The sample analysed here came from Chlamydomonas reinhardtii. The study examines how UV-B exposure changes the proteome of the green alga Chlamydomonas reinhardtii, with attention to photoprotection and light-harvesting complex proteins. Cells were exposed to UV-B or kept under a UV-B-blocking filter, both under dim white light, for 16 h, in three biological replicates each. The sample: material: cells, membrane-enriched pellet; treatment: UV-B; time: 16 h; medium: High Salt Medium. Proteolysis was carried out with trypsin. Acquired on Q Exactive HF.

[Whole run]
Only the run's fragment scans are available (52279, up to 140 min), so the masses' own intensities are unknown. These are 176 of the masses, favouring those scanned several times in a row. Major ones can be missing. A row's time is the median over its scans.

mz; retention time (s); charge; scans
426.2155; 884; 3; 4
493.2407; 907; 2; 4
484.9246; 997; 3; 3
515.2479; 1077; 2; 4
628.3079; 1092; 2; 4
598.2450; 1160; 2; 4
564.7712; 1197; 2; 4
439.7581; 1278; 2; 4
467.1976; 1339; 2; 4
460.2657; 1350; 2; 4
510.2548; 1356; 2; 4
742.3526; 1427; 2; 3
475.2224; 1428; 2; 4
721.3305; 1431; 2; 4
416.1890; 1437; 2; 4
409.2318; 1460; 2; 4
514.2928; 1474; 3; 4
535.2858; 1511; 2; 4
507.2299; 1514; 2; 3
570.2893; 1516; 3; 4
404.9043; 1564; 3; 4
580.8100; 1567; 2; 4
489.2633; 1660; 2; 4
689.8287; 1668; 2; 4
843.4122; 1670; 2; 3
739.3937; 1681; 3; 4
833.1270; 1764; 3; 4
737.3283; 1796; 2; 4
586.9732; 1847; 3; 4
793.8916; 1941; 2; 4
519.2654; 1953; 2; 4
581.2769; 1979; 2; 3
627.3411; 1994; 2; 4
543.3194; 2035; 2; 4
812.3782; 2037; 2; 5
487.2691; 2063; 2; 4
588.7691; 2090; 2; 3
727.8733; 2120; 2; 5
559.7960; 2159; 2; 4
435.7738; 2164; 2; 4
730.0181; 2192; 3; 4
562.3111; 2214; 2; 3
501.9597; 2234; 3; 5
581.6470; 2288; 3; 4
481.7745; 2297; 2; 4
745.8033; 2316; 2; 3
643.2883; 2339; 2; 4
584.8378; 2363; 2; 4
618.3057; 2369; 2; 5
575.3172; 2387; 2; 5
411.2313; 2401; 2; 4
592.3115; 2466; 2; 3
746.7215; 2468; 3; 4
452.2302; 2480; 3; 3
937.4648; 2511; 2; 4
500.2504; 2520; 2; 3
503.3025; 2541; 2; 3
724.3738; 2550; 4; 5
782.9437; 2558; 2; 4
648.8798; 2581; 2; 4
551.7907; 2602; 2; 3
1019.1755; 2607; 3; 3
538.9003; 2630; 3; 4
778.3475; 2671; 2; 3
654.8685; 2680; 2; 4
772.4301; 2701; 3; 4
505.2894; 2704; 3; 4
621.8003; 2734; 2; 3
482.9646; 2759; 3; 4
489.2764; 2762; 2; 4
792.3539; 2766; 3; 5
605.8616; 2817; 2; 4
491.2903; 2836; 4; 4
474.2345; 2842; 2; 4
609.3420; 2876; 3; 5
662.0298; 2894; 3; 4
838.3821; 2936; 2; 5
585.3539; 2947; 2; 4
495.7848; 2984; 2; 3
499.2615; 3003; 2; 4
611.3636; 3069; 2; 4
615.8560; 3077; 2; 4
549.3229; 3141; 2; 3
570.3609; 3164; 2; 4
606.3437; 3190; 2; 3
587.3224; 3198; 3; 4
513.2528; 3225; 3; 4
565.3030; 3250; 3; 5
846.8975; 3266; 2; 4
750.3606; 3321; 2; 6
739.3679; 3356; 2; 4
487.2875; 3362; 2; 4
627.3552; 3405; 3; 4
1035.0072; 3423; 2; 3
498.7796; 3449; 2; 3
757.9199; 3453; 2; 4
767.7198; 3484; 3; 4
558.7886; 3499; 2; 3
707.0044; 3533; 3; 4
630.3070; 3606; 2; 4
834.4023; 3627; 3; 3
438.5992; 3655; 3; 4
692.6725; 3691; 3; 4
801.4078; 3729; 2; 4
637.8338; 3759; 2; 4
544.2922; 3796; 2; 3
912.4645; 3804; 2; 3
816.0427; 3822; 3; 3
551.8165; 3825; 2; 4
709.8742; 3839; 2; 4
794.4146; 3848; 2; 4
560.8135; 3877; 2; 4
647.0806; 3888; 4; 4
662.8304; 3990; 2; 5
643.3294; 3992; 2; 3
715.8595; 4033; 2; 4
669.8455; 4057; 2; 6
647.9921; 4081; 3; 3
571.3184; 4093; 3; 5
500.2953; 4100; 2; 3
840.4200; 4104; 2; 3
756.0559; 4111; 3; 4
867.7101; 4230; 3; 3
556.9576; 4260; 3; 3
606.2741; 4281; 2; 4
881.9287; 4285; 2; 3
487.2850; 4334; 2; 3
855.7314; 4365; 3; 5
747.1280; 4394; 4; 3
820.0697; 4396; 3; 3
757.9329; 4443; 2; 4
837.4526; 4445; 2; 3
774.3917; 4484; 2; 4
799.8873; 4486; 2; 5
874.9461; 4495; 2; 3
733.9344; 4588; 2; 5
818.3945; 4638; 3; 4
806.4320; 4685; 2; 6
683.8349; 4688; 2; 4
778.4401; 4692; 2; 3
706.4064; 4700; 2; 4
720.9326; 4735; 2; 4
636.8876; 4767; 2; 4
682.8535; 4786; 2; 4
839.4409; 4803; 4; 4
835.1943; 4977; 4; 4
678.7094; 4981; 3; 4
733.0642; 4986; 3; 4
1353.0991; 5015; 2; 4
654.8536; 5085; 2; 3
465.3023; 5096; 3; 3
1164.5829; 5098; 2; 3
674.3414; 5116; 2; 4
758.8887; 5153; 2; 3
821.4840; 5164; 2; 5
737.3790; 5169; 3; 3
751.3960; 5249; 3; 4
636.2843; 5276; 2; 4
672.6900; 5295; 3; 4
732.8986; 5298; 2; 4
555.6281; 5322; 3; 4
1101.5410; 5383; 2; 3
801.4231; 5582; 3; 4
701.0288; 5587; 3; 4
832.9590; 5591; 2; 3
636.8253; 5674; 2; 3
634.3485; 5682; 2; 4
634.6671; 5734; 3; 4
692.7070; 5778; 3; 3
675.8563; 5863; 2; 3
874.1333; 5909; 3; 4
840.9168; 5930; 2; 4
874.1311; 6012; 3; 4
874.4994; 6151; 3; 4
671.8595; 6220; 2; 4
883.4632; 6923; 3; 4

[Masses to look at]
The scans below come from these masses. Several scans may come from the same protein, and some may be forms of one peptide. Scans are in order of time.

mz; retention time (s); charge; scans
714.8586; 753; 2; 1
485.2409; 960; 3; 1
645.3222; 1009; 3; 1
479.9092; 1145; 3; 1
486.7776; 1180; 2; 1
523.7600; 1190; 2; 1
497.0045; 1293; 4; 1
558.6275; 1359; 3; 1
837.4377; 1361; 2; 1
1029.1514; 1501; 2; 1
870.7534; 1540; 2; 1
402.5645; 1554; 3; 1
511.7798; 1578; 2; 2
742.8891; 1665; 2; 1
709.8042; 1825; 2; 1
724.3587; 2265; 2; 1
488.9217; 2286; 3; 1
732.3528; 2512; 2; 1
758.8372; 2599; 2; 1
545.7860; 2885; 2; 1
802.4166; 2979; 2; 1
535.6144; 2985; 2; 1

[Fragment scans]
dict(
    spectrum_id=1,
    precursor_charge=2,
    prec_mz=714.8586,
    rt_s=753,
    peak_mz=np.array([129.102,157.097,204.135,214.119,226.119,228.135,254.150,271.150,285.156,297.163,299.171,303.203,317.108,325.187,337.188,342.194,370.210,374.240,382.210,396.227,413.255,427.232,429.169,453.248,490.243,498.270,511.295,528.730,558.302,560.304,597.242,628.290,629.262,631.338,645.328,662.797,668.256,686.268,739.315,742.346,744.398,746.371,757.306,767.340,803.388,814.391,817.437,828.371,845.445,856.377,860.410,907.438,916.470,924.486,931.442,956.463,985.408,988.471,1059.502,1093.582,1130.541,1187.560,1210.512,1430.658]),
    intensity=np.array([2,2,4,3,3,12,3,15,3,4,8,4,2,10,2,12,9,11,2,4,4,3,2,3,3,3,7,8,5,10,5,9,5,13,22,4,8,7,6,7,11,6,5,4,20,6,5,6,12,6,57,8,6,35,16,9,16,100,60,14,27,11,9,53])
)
ID: GVAAAAGAGGDAGEAVGK, probability 99%
Peaks accounted for:
988.47,y12
1059.50,y13
860.41,y10
1130.54,y14
803.39,y9
931.44,y11
631.34,y7
228.14,b3
374.24,y4
560.30,y6
628.29,y16-17^2+
370.21,b5
299.17,b4
746.37,y8
204.14,y2
303.20,y3
498.27,b7
285.16,int AAAA
214.12,int AAA
129.10,a2
157.10,b2

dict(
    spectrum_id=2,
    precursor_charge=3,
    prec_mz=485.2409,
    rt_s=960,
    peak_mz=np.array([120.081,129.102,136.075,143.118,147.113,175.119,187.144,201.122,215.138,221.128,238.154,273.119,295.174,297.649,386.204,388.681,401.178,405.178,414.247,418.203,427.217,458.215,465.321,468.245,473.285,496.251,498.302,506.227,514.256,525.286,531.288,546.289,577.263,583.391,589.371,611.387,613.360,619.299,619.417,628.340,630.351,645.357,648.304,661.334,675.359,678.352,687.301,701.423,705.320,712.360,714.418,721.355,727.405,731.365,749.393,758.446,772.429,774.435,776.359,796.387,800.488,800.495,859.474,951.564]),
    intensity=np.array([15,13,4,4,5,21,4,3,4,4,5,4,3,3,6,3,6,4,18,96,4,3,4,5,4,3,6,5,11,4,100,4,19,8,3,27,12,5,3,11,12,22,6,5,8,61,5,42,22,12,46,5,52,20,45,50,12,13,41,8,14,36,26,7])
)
ID: M[+15.9949]KETAQAFLGADR, probability 99%
Peaks accounted for:
531.29,y5
418.20,y4
678.35,y6
749.39,y7
776.36,b7
705.32,b6
175.12,y1
577.26,b5
120.08,immonium F
712.36,b7-64
514.26,y5-17
401.18,y4-17
506.23,b4
661.33,y6-17
273.12,y2-17
405.18,b3
388.68,b7^2+

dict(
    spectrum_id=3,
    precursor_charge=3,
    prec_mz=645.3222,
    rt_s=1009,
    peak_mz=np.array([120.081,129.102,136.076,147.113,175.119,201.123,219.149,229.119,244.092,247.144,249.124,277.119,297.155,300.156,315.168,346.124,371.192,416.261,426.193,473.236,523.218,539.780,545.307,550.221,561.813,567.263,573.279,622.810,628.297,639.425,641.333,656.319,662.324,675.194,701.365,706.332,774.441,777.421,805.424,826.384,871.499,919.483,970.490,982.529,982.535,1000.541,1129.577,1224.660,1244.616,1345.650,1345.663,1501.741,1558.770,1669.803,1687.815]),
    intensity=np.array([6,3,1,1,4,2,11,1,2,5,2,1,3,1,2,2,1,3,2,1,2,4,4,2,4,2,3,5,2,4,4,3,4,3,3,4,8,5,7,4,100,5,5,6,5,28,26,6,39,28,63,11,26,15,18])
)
ID: VFEGGVTDEEPTKEQLR, probability 99%
Peaks accounted for:
871.50,y7
1345.66,y11
1244.62,y10
1000.54,y8
1558.77,y14
1129.58,y9
1687.82,y15
1669.80,y15-18
219.15,a2
1501.74,y13
774.44,y6
120.08,immonium F
982.53,y8-18
247.14,b2
622.81,y10^2+
545.31,y4
175.12,y1
416.26,y3
315.17,int GGVT
244.09,int EGG
201.12,int VT
346.12,int TDE
249.12,int FE-28
277.12,int FE
371.19,int EQL

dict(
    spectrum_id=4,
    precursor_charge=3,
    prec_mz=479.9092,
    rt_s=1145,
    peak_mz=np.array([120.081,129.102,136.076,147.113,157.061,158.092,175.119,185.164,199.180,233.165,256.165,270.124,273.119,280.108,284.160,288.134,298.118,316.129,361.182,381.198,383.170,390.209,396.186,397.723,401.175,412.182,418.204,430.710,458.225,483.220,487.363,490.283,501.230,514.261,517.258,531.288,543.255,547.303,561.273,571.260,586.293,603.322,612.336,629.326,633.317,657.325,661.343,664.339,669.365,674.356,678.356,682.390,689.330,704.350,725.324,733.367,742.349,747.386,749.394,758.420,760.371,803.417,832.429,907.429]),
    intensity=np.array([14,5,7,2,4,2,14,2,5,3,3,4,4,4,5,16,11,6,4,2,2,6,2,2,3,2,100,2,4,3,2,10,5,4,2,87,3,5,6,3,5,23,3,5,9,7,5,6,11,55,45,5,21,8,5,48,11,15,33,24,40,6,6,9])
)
Relative to scan 2, this peptide measures about 16.00 Da lighter. Recurring here: that scan's y1, y4, y5, y6 and y7. Shifted by that mass: that scan's b5 to 561.27, b6 to 689.33, b7 to 760.37.
ID: MKETAQAFLGADR, probability 99%
Peaks accounted for:
418.20,y4
531.29,y5
678.36,y6
760.37,b7
749.39,y7
689.33,b6
120.08,immonium F
175.12,y1
742.35,b7-18
907.43,b8
561.27,b5
273.12,y2-17
514.26,y5-17
361.18,y3
401.18,y4-17
543.26,b5-18
158.09,y1-17

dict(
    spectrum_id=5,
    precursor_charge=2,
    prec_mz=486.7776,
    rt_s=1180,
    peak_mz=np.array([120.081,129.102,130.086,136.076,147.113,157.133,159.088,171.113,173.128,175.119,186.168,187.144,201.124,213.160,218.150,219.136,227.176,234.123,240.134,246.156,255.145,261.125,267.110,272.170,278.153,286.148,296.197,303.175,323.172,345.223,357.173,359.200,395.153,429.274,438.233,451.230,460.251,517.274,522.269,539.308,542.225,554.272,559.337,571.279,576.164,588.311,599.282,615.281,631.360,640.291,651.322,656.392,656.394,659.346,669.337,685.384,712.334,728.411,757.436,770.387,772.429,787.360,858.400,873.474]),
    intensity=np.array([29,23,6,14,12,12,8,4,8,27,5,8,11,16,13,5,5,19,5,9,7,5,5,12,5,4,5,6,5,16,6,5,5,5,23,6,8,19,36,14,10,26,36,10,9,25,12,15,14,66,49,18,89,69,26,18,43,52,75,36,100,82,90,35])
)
ID: VTLAQDLGR, probability 99%
Peaks accounted for:
772.43,y7
659.35,y6
873.47,y8
175.12,y1
588.31,y5
345.22,y3
201.12,b2
571.28,y5-17
173.13,a2
460.25,y4
296.20,b3-18
286.15,y5-17^2+

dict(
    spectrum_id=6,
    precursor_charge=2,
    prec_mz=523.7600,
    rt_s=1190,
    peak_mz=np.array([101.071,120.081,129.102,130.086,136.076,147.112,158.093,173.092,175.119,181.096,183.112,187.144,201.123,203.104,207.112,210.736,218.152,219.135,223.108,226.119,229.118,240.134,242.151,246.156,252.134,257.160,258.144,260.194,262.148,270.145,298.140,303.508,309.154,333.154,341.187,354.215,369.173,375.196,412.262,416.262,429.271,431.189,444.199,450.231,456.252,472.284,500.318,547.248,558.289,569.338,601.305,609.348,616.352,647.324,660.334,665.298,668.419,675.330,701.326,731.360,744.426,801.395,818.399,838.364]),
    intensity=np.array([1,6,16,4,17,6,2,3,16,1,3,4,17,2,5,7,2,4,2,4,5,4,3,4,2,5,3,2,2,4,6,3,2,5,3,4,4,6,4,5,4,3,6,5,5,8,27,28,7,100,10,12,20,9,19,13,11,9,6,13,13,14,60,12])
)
ID: DLSALGDEAR, probability 99%
Peaks accounted for:
818.40,y8
547.25,y5
660.33,y6
201.12,a2
175.12,y1
731.36,y7
298.14,b3-18
375.20,y3
229.12,b2
246.16,y2
369.17,b4-18
242.15,int ALG
158.09,y1-17

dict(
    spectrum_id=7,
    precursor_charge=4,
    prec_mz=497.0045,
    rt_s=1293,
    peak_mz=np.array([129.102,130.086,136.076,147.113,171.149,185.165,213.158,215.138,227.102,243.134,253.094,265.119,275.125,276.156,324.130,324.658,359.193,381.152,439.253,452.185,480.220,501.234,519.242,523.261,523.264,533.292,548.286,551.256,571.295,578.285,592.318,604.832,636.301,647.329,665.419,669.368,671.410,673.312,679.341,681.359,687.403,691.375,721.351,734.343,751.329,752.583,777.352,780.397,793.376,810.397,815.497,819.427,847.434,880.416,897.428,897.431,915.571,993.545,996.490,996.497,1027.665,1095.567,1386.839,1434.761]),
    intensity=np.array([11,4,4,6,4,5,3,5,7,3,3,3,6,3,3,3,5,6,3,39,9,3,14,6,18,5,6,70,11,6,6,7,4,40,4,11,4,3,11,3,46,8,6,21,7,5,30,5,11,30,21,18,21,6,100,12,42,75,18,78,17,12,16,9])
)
ID: AGAHDVPEIVVSYKNEEK, probability 99%
Peaks accounted for:
996.50,y8
551.26,b6
647.33,y5
452.19,b5
810.40,y6
777.35,b8
519.24,y4
897.43,y7
1095.57,y9
793.38,y6-17
129.10,y1-18
1434.76,y12
604.83,y10^2+
548.29,y9^2+
880.42,y7-17
381.15,int GAHD
147.11,y1
523.26,a6
136.08,immonium Y
130.09,y1-17
501.23,y4-18
439.25,int VPEI
276.16,y2
324.66,b7^2+
324.13,int AHD

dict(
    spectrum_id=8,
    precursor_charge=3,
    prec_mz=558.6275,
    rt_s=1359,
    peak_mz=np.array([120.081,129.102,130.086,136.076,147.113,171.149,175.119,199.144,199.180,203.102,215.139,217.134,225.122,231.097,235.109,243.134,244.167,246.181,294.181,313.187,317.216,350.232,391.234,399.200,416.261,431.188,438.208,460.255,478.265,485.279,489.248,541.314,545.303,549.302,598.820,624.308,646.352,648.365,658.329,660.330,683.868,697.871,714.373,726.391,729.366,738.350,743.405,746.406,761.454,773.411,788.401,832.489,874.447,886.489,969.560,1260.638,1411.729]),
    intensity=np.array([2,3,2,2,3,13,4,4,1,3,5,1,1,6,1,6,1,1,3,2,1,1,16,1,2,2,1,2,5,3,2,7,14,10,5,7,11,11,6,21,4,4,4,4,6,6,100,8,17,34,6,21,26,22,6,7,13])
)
ID: VVNTGSM[+15.9949]HALVASPFK, probability 99%
Peaks accounted for:
832.49,y8
761.45,y7
391.23,y3
1411.73,y14-64
171.15,a2
648.37,y6
549.30,y5
1260.64,y12
969.56,y9
729.37,y14-18^2+
478.27,y4
199.14,b2
129.10,y1-18
294.18,y2
485.28,y9^2+
147.11,y1
313.19,b3
460.26,y4-18
120.08,immonium F
130.09,y1-17
Apparently also in the isolation window: ELMPTEQLR (2+), giving y1 175.12, b2 243.13, y3 416.26, y4 545.30, y5 646.35, y6 743.41, y7 874.45

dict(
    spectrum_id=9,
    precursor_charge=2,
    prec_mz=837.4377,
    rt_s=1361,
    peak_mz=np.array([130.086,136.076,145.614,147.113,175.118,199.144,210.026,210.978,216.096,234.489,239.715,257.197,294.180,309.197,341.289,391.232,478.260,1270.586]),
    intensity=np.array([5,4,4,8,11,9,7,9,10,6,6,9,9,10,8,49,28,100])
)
Same neutral mass as scan 8, in a different charge state and at about the same time. The peaks in common include scan 8's b2, y1, y2, y3 and y4.
ID: VVNTGSM[+15.9949]HALVASPFK, probability 90%
Peaks accounted for:
391.23,y3
478.26,y4
294.18,y2
199.14,b2
147.11,y1
130.09,y1-17

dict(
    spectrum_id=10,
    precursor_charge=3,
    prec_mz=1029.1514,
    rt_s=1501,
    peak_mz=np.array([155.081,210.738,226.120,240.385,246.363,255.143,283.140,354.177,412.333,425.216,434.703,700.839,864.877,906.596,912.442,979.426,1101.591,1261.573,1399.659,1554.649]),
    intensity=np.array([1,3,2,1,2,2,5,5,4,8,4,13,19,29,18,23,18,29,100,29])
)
ID: LYQGGAGAGGM[+15.9949]PGGAPGAGAAPSGGSGAGPKIEEVD at M+1, probability 60% / anything else, probability 40%
Peaks accounted for:
1399.66,y15
1261.57,b15
979.43,b11
912.44,y21^2+
425.22,int PGAGAA
354.18,int PGAGA
283.14,int PGGA
226.12,int GAP
155.08,int PG

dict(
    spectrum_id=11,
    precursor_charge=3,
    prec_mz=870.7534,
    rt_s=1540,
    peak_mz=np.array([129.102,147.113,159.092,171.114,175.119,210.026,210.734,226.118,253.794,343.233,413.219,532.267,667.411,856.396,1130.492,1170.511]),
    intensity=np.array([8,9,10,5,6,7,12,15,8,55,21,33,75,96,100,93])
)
ID: RQQADGAEQADAGWAEEGAPGAVPVK at M+2, probability 60% / anything else, probability 40%
Peaks accounted for:
856.40,b8
1170.51,b11
667.41,y7
343.23,y3
226.12,int GAP
159.09,immonium W
147.11,y1
129.10,y1-18
171.11,int AV

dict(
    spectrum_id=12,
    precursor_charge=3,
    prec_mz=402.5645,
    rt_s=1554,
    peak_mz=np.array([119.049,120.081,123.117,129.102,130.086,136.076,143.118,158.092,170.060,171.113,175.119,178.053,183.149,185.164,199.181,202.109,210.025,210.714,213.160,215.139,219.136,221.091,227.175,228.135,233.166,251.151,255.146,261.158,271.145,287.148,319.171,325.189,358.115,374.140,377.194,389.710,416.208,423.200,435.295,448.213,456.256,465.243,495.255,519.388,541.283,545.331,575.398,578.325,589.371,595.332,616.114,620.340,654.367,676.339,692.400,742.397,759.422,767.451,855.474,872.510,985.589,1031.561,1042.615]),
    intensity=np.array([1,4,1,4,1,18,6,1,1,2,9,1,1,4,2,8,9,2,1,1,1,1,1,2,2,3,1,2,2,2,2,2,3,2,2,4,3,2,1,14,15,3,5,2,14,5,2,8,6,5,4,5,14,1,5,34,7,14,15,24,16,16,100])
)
ID: YGIIFRPSPR, probability 99%
Peaks accounted for:
1042.62,y9
742.40,y6-17
872.51,y7
136.08,immonium Y
985.59,y8
1031.56,b9
855.47,y7-17
456.26,y4
175.12,y1
759.42,y6
143.12,int GI-28
595.33,y5-17
120.08,immonium F
261.16,int IF
233.17,int IF-28
171.11,int GI
199.18,int II-28
255.15,y2-17
158.09,y1-17
221.09,b2
227.18,int II

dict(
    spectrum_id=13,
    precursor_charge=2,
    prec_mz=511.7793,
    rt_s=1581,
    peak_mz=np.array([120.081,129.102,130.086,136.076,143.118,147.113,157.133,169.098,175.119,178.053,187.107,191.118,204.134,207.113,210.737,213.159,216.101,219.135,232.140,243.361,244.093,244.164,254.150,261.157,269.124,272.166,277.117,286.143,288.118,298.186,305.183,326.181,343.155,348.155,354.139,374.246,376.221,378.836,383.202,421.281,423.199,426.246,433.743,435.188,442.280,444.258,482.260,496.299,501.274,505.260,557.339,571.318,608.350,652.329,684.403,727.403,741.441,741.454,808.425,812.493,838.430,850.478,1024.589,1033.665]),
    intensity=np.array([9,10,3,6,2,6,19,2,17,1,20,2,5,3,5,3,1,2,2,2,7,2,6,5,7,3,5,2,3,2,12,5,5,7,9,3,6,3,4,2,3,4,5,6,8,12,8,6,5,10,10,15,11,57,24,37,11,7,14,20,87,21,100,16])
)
ID: ALSVFEATGK, probability 99%
Peaks accounted for:
838.43,y8
652.33,y6
187.11,y2-17
157.13,a2
305.18,y3
505.26,y5
129.10,y1-18
120.08,immonium F
348.16,int FEA
376.22,y4
147.11,y1
254.15,b3-18
204.13,y2
130.09,y1-17
244.16,a3

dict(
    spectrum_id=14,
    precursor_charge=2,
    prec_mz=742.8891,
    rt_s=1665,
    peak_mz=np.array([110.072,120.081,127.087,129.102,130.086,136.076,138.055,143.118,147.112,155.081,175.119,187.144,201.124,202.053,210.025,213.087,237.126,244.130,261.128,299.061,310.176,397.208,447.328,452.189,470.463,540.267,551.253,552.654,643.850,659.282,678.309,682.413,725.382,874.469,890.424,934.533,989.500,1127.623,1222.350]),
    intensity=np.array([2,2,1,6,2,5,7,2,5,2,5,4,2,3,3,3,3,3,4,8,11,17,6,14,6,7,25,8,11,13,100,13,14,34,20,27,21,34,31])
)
Compared with scan 7, this peptide measures about 500.23 Da lighter. Recurring here: scan 7's b5, b6 and y1. Shifted by that mass: that scan's y6 to 310.18 (y2 here), y7 to 397.21 (y3 here), y12 to 934.53 (y8 here).
ID: AGAHDVPEIVVSYK, probability 99%
Peaks accounted for:
934.53,y8
551.25,b6
989.50,b10
890.42,b9
397.21,y3
452.19,b5
310.18,y2
129.10,y1-18
136.08,immonium Y
147.11,y1
110.07,immonium H
130.09,y1-17

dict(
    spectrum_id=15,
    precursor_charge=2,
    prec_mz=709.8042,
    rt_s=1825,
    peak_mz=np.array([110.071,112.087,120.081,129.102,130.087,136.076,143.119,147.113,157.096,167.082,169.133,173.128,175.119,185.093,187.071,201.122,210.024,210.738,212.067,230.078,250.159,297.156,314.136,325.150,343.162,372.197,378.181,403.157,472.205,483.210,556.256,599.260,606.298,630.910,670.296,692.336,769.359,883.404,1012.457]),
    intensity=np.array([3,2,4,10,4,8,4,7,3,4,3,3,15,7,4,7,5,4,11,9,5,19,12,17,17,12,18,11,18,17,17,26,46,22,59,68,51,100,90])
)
ID: [+27.9949]-NSLENYAYNM[+15.9949]R, probability 90%
Peaks accounted for:
883.40,y7-64
1012.46,y8-64
670.30,y5
769.36,y6-64
606.30,y5-64
599.26,y4
472.21,b4
325.15,b3-18
343.16,b3
175.12,y1
372.20,y3-64
212.07,b2-18
230.08,b2
136.08,immonium Y
112.09,immonium R-17

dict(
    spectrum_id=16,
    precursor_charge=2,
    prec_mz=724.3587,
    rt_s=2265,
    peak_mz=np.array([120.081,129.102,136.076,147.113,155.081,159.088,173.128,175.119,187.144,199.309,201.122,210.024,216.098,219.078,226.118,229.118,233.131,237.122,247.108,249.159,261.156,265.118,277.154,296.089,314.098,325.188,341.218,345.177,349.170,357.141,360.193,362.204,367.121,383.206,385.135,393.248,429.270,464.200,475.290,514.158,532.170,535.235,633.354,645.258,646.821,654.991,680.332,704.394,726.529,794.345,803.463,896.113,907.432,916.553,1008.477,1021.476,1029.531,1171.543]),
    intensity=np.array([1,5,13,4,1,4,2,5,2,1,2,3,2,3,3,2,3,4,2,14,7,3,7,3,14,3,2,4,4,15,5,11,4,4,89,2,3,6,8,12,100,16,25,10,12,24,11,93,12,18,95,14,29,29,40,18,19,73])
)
ID: [-17.0265]-QSDAM[+15.9949]IVAGTLTNK, probability 99%
Peaks accounted for:
532.17,b5
803.46,y8
704.39,y7
385.14,b4
916.55,y9
633.35,y6
357.14,a4
314.10,b3
514.16,b5-18
362.20,y3
645.26,b6
475.29,y4
261.16,y2
360.19,int M[+15.9949]IV
129.10,y1-18
367.12,b4-18
345.18,y3-17
147.11,y1
296.09,b3-18
341.22,int IVAG
216.10,int TN

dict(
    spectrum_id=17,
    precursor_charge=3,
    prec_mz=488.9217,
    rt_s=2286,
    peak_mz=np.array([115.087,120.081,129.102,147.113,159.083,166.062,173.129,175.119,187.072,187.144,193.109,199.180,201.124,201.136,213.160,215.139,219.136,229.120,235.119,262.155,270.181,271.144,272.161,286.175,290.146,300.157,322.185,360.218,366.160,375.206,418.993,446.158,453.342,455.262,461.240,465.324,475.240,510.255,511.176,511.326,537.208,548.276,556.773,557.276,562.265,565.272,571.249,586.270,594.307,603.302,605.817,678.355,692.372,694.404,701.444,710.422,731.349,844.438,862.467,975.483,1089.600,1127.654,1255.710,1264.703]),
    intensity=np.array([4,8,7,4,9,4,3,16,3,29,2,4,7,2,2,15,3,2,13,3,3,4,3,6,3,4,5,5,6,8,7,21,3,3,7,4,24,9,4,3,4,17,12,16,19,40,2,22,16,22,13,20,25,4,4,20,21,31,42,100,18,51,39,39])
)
ID: AALPHMLQQGWGR, probability 99%
Peaks accounted for:
975.48,y8
862.47,b8
844.44,y7
475.24,y4
603.30,y5
586.27,y5-17
731.35,y6
175.12,y1
557.28,y9^2+ 13C
556.77,y9^2+
366.16,int PHM
115.09,a2

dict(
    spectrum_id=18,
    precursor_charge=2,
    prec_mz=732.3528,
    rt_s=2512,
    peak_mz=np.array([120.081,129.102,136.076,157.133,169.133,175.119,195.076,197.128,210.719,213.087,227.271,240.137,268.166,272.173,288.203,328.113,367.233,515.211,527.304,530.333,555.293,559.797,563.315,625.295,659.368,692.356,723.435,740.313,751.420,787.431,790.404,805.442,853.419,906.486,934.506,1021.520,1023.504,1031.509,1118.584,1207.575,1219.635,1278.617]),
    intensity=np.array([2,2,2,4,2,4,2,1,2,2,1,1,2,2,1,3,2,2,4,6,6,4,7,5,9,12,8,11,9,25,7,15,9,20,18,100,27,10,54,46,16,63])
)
ID: ETDPSFQEELLR, probability 99%
Peaks accounted for:
1021.52,y8
1118.58,y9
787.43,y6
934.51,y7
659.37,y5
530.33,y4
175.12,y1
559.80,y9^2+
328.11,b3-18
213.09,b2-18
120.08,immonium F
288.20,y2

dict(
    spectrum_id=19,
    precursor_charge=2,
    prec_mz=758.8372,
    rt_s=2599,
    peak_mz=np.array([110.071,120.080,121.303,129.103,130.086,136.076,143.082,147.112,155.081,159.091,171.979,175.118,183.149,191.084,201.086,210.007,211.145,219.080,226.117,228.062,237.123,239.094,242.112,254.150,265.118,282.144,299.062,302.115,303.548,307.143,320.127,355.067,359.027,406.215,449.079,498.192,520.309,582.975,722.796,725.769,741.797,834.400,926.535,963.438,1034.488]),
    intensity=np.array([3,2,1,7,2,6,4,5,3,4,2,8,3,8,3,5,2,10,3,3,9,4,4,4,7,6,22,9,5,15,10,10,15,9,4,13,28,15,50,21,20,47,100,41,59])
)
ID: SMTYAEALDEVC[+57.0215]K, probability 99%
Peaks accounted for:
1034.49,y9
834.40,y7
963.44,y8
307.14,y2
320.13,b3
219.08,b2
406.22,y3
302.12,b3-18
191.08,a2
129.10,y1-18
136.08,immonium Y
147.11,y1
130.09,y1-17

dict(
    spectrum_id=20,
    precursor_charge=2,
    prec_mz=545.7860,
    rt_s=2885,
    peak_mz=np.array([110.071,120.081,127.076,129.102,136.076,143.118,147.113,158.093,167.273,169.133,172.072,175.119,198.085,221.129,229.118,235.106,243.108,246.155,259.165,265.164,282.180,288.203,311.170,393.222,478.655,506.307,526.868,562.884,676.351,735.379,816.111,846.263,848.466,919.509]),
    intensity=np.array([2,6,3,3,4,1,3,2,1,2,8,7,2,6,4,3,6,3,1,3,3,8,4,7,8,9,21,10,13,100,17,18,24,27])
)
ID: GNALNDLFAR, probability 99%
Peaks accounted for:
735.38,y6
919.51,y8
848.47,y7
506.31,y4
172.07,b2
175.12,y1
393.22,y3
120.08,immonium F
243.11,b3
311.17,y5^2+
229.12,int DL
246.16,y2
158.09,y1-17

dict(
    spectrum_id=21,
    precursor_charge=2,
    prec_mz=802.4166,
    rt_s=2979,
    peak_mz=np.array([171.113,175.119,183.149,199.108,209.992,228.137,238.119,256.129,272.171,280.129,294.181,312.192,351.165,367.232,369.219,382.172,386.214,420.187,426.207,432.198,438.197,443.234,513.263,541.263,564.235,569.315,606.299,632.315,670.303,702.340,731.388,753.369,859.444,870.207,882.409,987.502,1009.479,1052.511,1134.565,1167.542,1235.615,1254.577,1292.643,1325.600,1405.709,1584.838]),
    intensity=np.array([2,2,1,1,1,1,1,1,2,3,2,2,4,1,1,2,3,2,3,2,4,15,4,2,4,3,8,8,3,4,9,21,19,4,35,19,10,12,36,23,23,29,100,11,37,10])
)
ID: TPLGTFQQVSLC[+57.0215]PR, probability 99%
Peaks accounted for:
1292.64,y11
1405.71,y12
1134.57,y9
1235.62,y10
859.44,y7
987.50,y8
731.39,y6
632.32,y5
432.20,y3
175.12,y1
312.19,b3
171.11,a2
272.17,y2
294.18,b3-18
199.11,b2
369.22,b4

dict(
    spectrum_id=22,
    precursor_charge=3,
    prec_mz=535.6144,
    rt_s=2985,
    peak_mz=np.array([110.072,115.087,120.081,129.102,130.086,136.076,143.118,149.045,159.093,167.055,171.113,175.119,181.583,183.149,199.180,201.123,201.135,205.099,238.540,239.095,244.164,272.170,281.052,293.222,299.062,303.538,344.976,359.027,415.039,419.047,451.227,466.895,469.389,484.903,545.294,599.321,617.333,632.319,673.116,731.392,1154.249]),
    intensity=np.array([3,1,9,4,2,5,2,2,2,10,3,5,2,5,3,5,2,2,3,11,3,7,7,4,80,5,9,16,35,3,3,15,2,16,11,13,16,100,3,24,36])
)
ID: TPLGTFQQVSLC[+57.0215]PR at M+1, probability 90%
Peaks accounted for:
632.32,y5
731.39,y6
617.33,b6
599.32,b6-18
545.29,y4
120.08,immonium F
272.17,y2
175.12,y1
171.11,a2

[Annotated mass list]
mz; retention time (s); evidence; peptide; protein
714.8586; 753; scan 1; GVAAAAGAGGDAGEAVGK; Sas10 C-terminal domain-containing protein (A0A2K3DEF5)
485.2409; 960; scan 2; M[+15.9949]KETAQAFLGADR; a variant or close relative of HSP70
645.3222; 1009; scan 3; VFEGGVTDEEPTKEQLR; leucine--tRNA ligase (A0A2K3D070)
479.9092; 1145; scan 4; MKETAQAFLGADR; a variant or close relative of HSP70
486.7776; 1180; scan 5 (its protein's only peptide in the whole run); VTLAQDLGR; Brix domain-containing protein (A0A2K3DB62) (rests on one peptide)
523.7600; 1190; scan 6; DLSALGDEAR; Sas10 C-terminal domain-containing protein (A0A2K3DEF5)
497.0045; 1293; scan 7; AGAHDVPEIVVSYKNEEK; HSP70
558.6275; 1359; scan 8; VVNTGSM[+15.9949]HALVASPFK; 3-oxoacyl-[acyl-carrier-protein] reductase (A8JDL8)
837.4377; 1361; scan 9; VVNTGSM[+15.9949]HALVASPFK; 3-oxoacyl-[acyl-carrier-protein] reductase (A8JDL8)
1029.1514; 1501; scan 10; LYQGGAGAGGM[+15.9949]PGGAPGAGAAPSGGSGAGPKIEEVD at M+1 (uncertain); a variant or close relative of HSP70, if the peptide is right
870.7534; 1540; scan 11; RQQADGAEQADAGWAEEGAPGAVPVK at M+2 (uncertain); leucine--tRNA ligase (A0A2K3D070), if the peptide is right
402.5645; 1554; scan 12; YGIIFRPSPR; NADH:ubiquinone oxidoreductase subunit 10 (Q6V9B0)
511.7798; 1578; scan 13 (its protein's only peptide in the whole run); ALSVFEATGK; Plastid lipid-associated protein/fibrillin conserved domain-containing protein (A8IVP7) (rests on one peptide)
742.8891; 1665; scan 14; AGAHDVPEIVVSYK; HSP70
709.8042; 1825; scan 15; [+27.9949]-NSLENYAYNM[+15.9949]R; HSP70
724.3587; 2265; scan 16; [-17.0265]-QSDAM[+15.9949]IVAGTLTNK; NADH:ubiquinone oxidoreductase subunit 10 (Q6V9B0)
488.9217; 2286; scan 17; AALPHMLQQGWGR; 3-oxoacyl-[acyl-carrier-protein] reductase (A8JDL8)
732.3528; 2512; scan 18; ETDPSFQEELLR; ENTH domain-containing protein (A0A2K3DEC1)
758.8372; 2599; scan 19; SMTYAEALDEVC[+57.0215]K; acetate--CoA ligase (A8JCQ8)
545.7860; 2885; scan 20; GNALNDLFAR; Sas10 C-terminal domain-containing protein (A0A2K3DEF5)
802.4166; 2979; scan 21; TPLGTFQQVSLC[+57.0215]PR; CDJ1
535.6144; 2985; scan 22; TPLGTFQQVSLC[+57.0215]PR at M+1; CDJ1

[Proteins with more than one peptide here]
- Scans 1, 6 and 20: 3 peptides of Sas10 C-terminal domain-containing protein (CHLRE_09g394399v5, A0A2K3DEF5). These scans cover residues 248-257, 426-443 and 591-600 of its 792 residues.
- Scans 2, 4, 7, 14 and 15: 4 peptides of Heat shock 70 kDa protein (HSP70, P25840) or of its close relatives. Scan 10 may belong here too.
- Scans 8, 9 and 17: 2 peptides of 3-oxoacyl-[acyl-carrier-protein] reductase (CHLRE_12g495850v5, A8JDL8). These scans cover residues 130-158 of its 266 residues.
- Scans 12 and 16: 2 peptides of NADH:ubiquinone oxidoreductase subunit 10 (CHLRE_12g492300v5, Q6V9B0). These scans cover residues 57-80 of its 164 residues.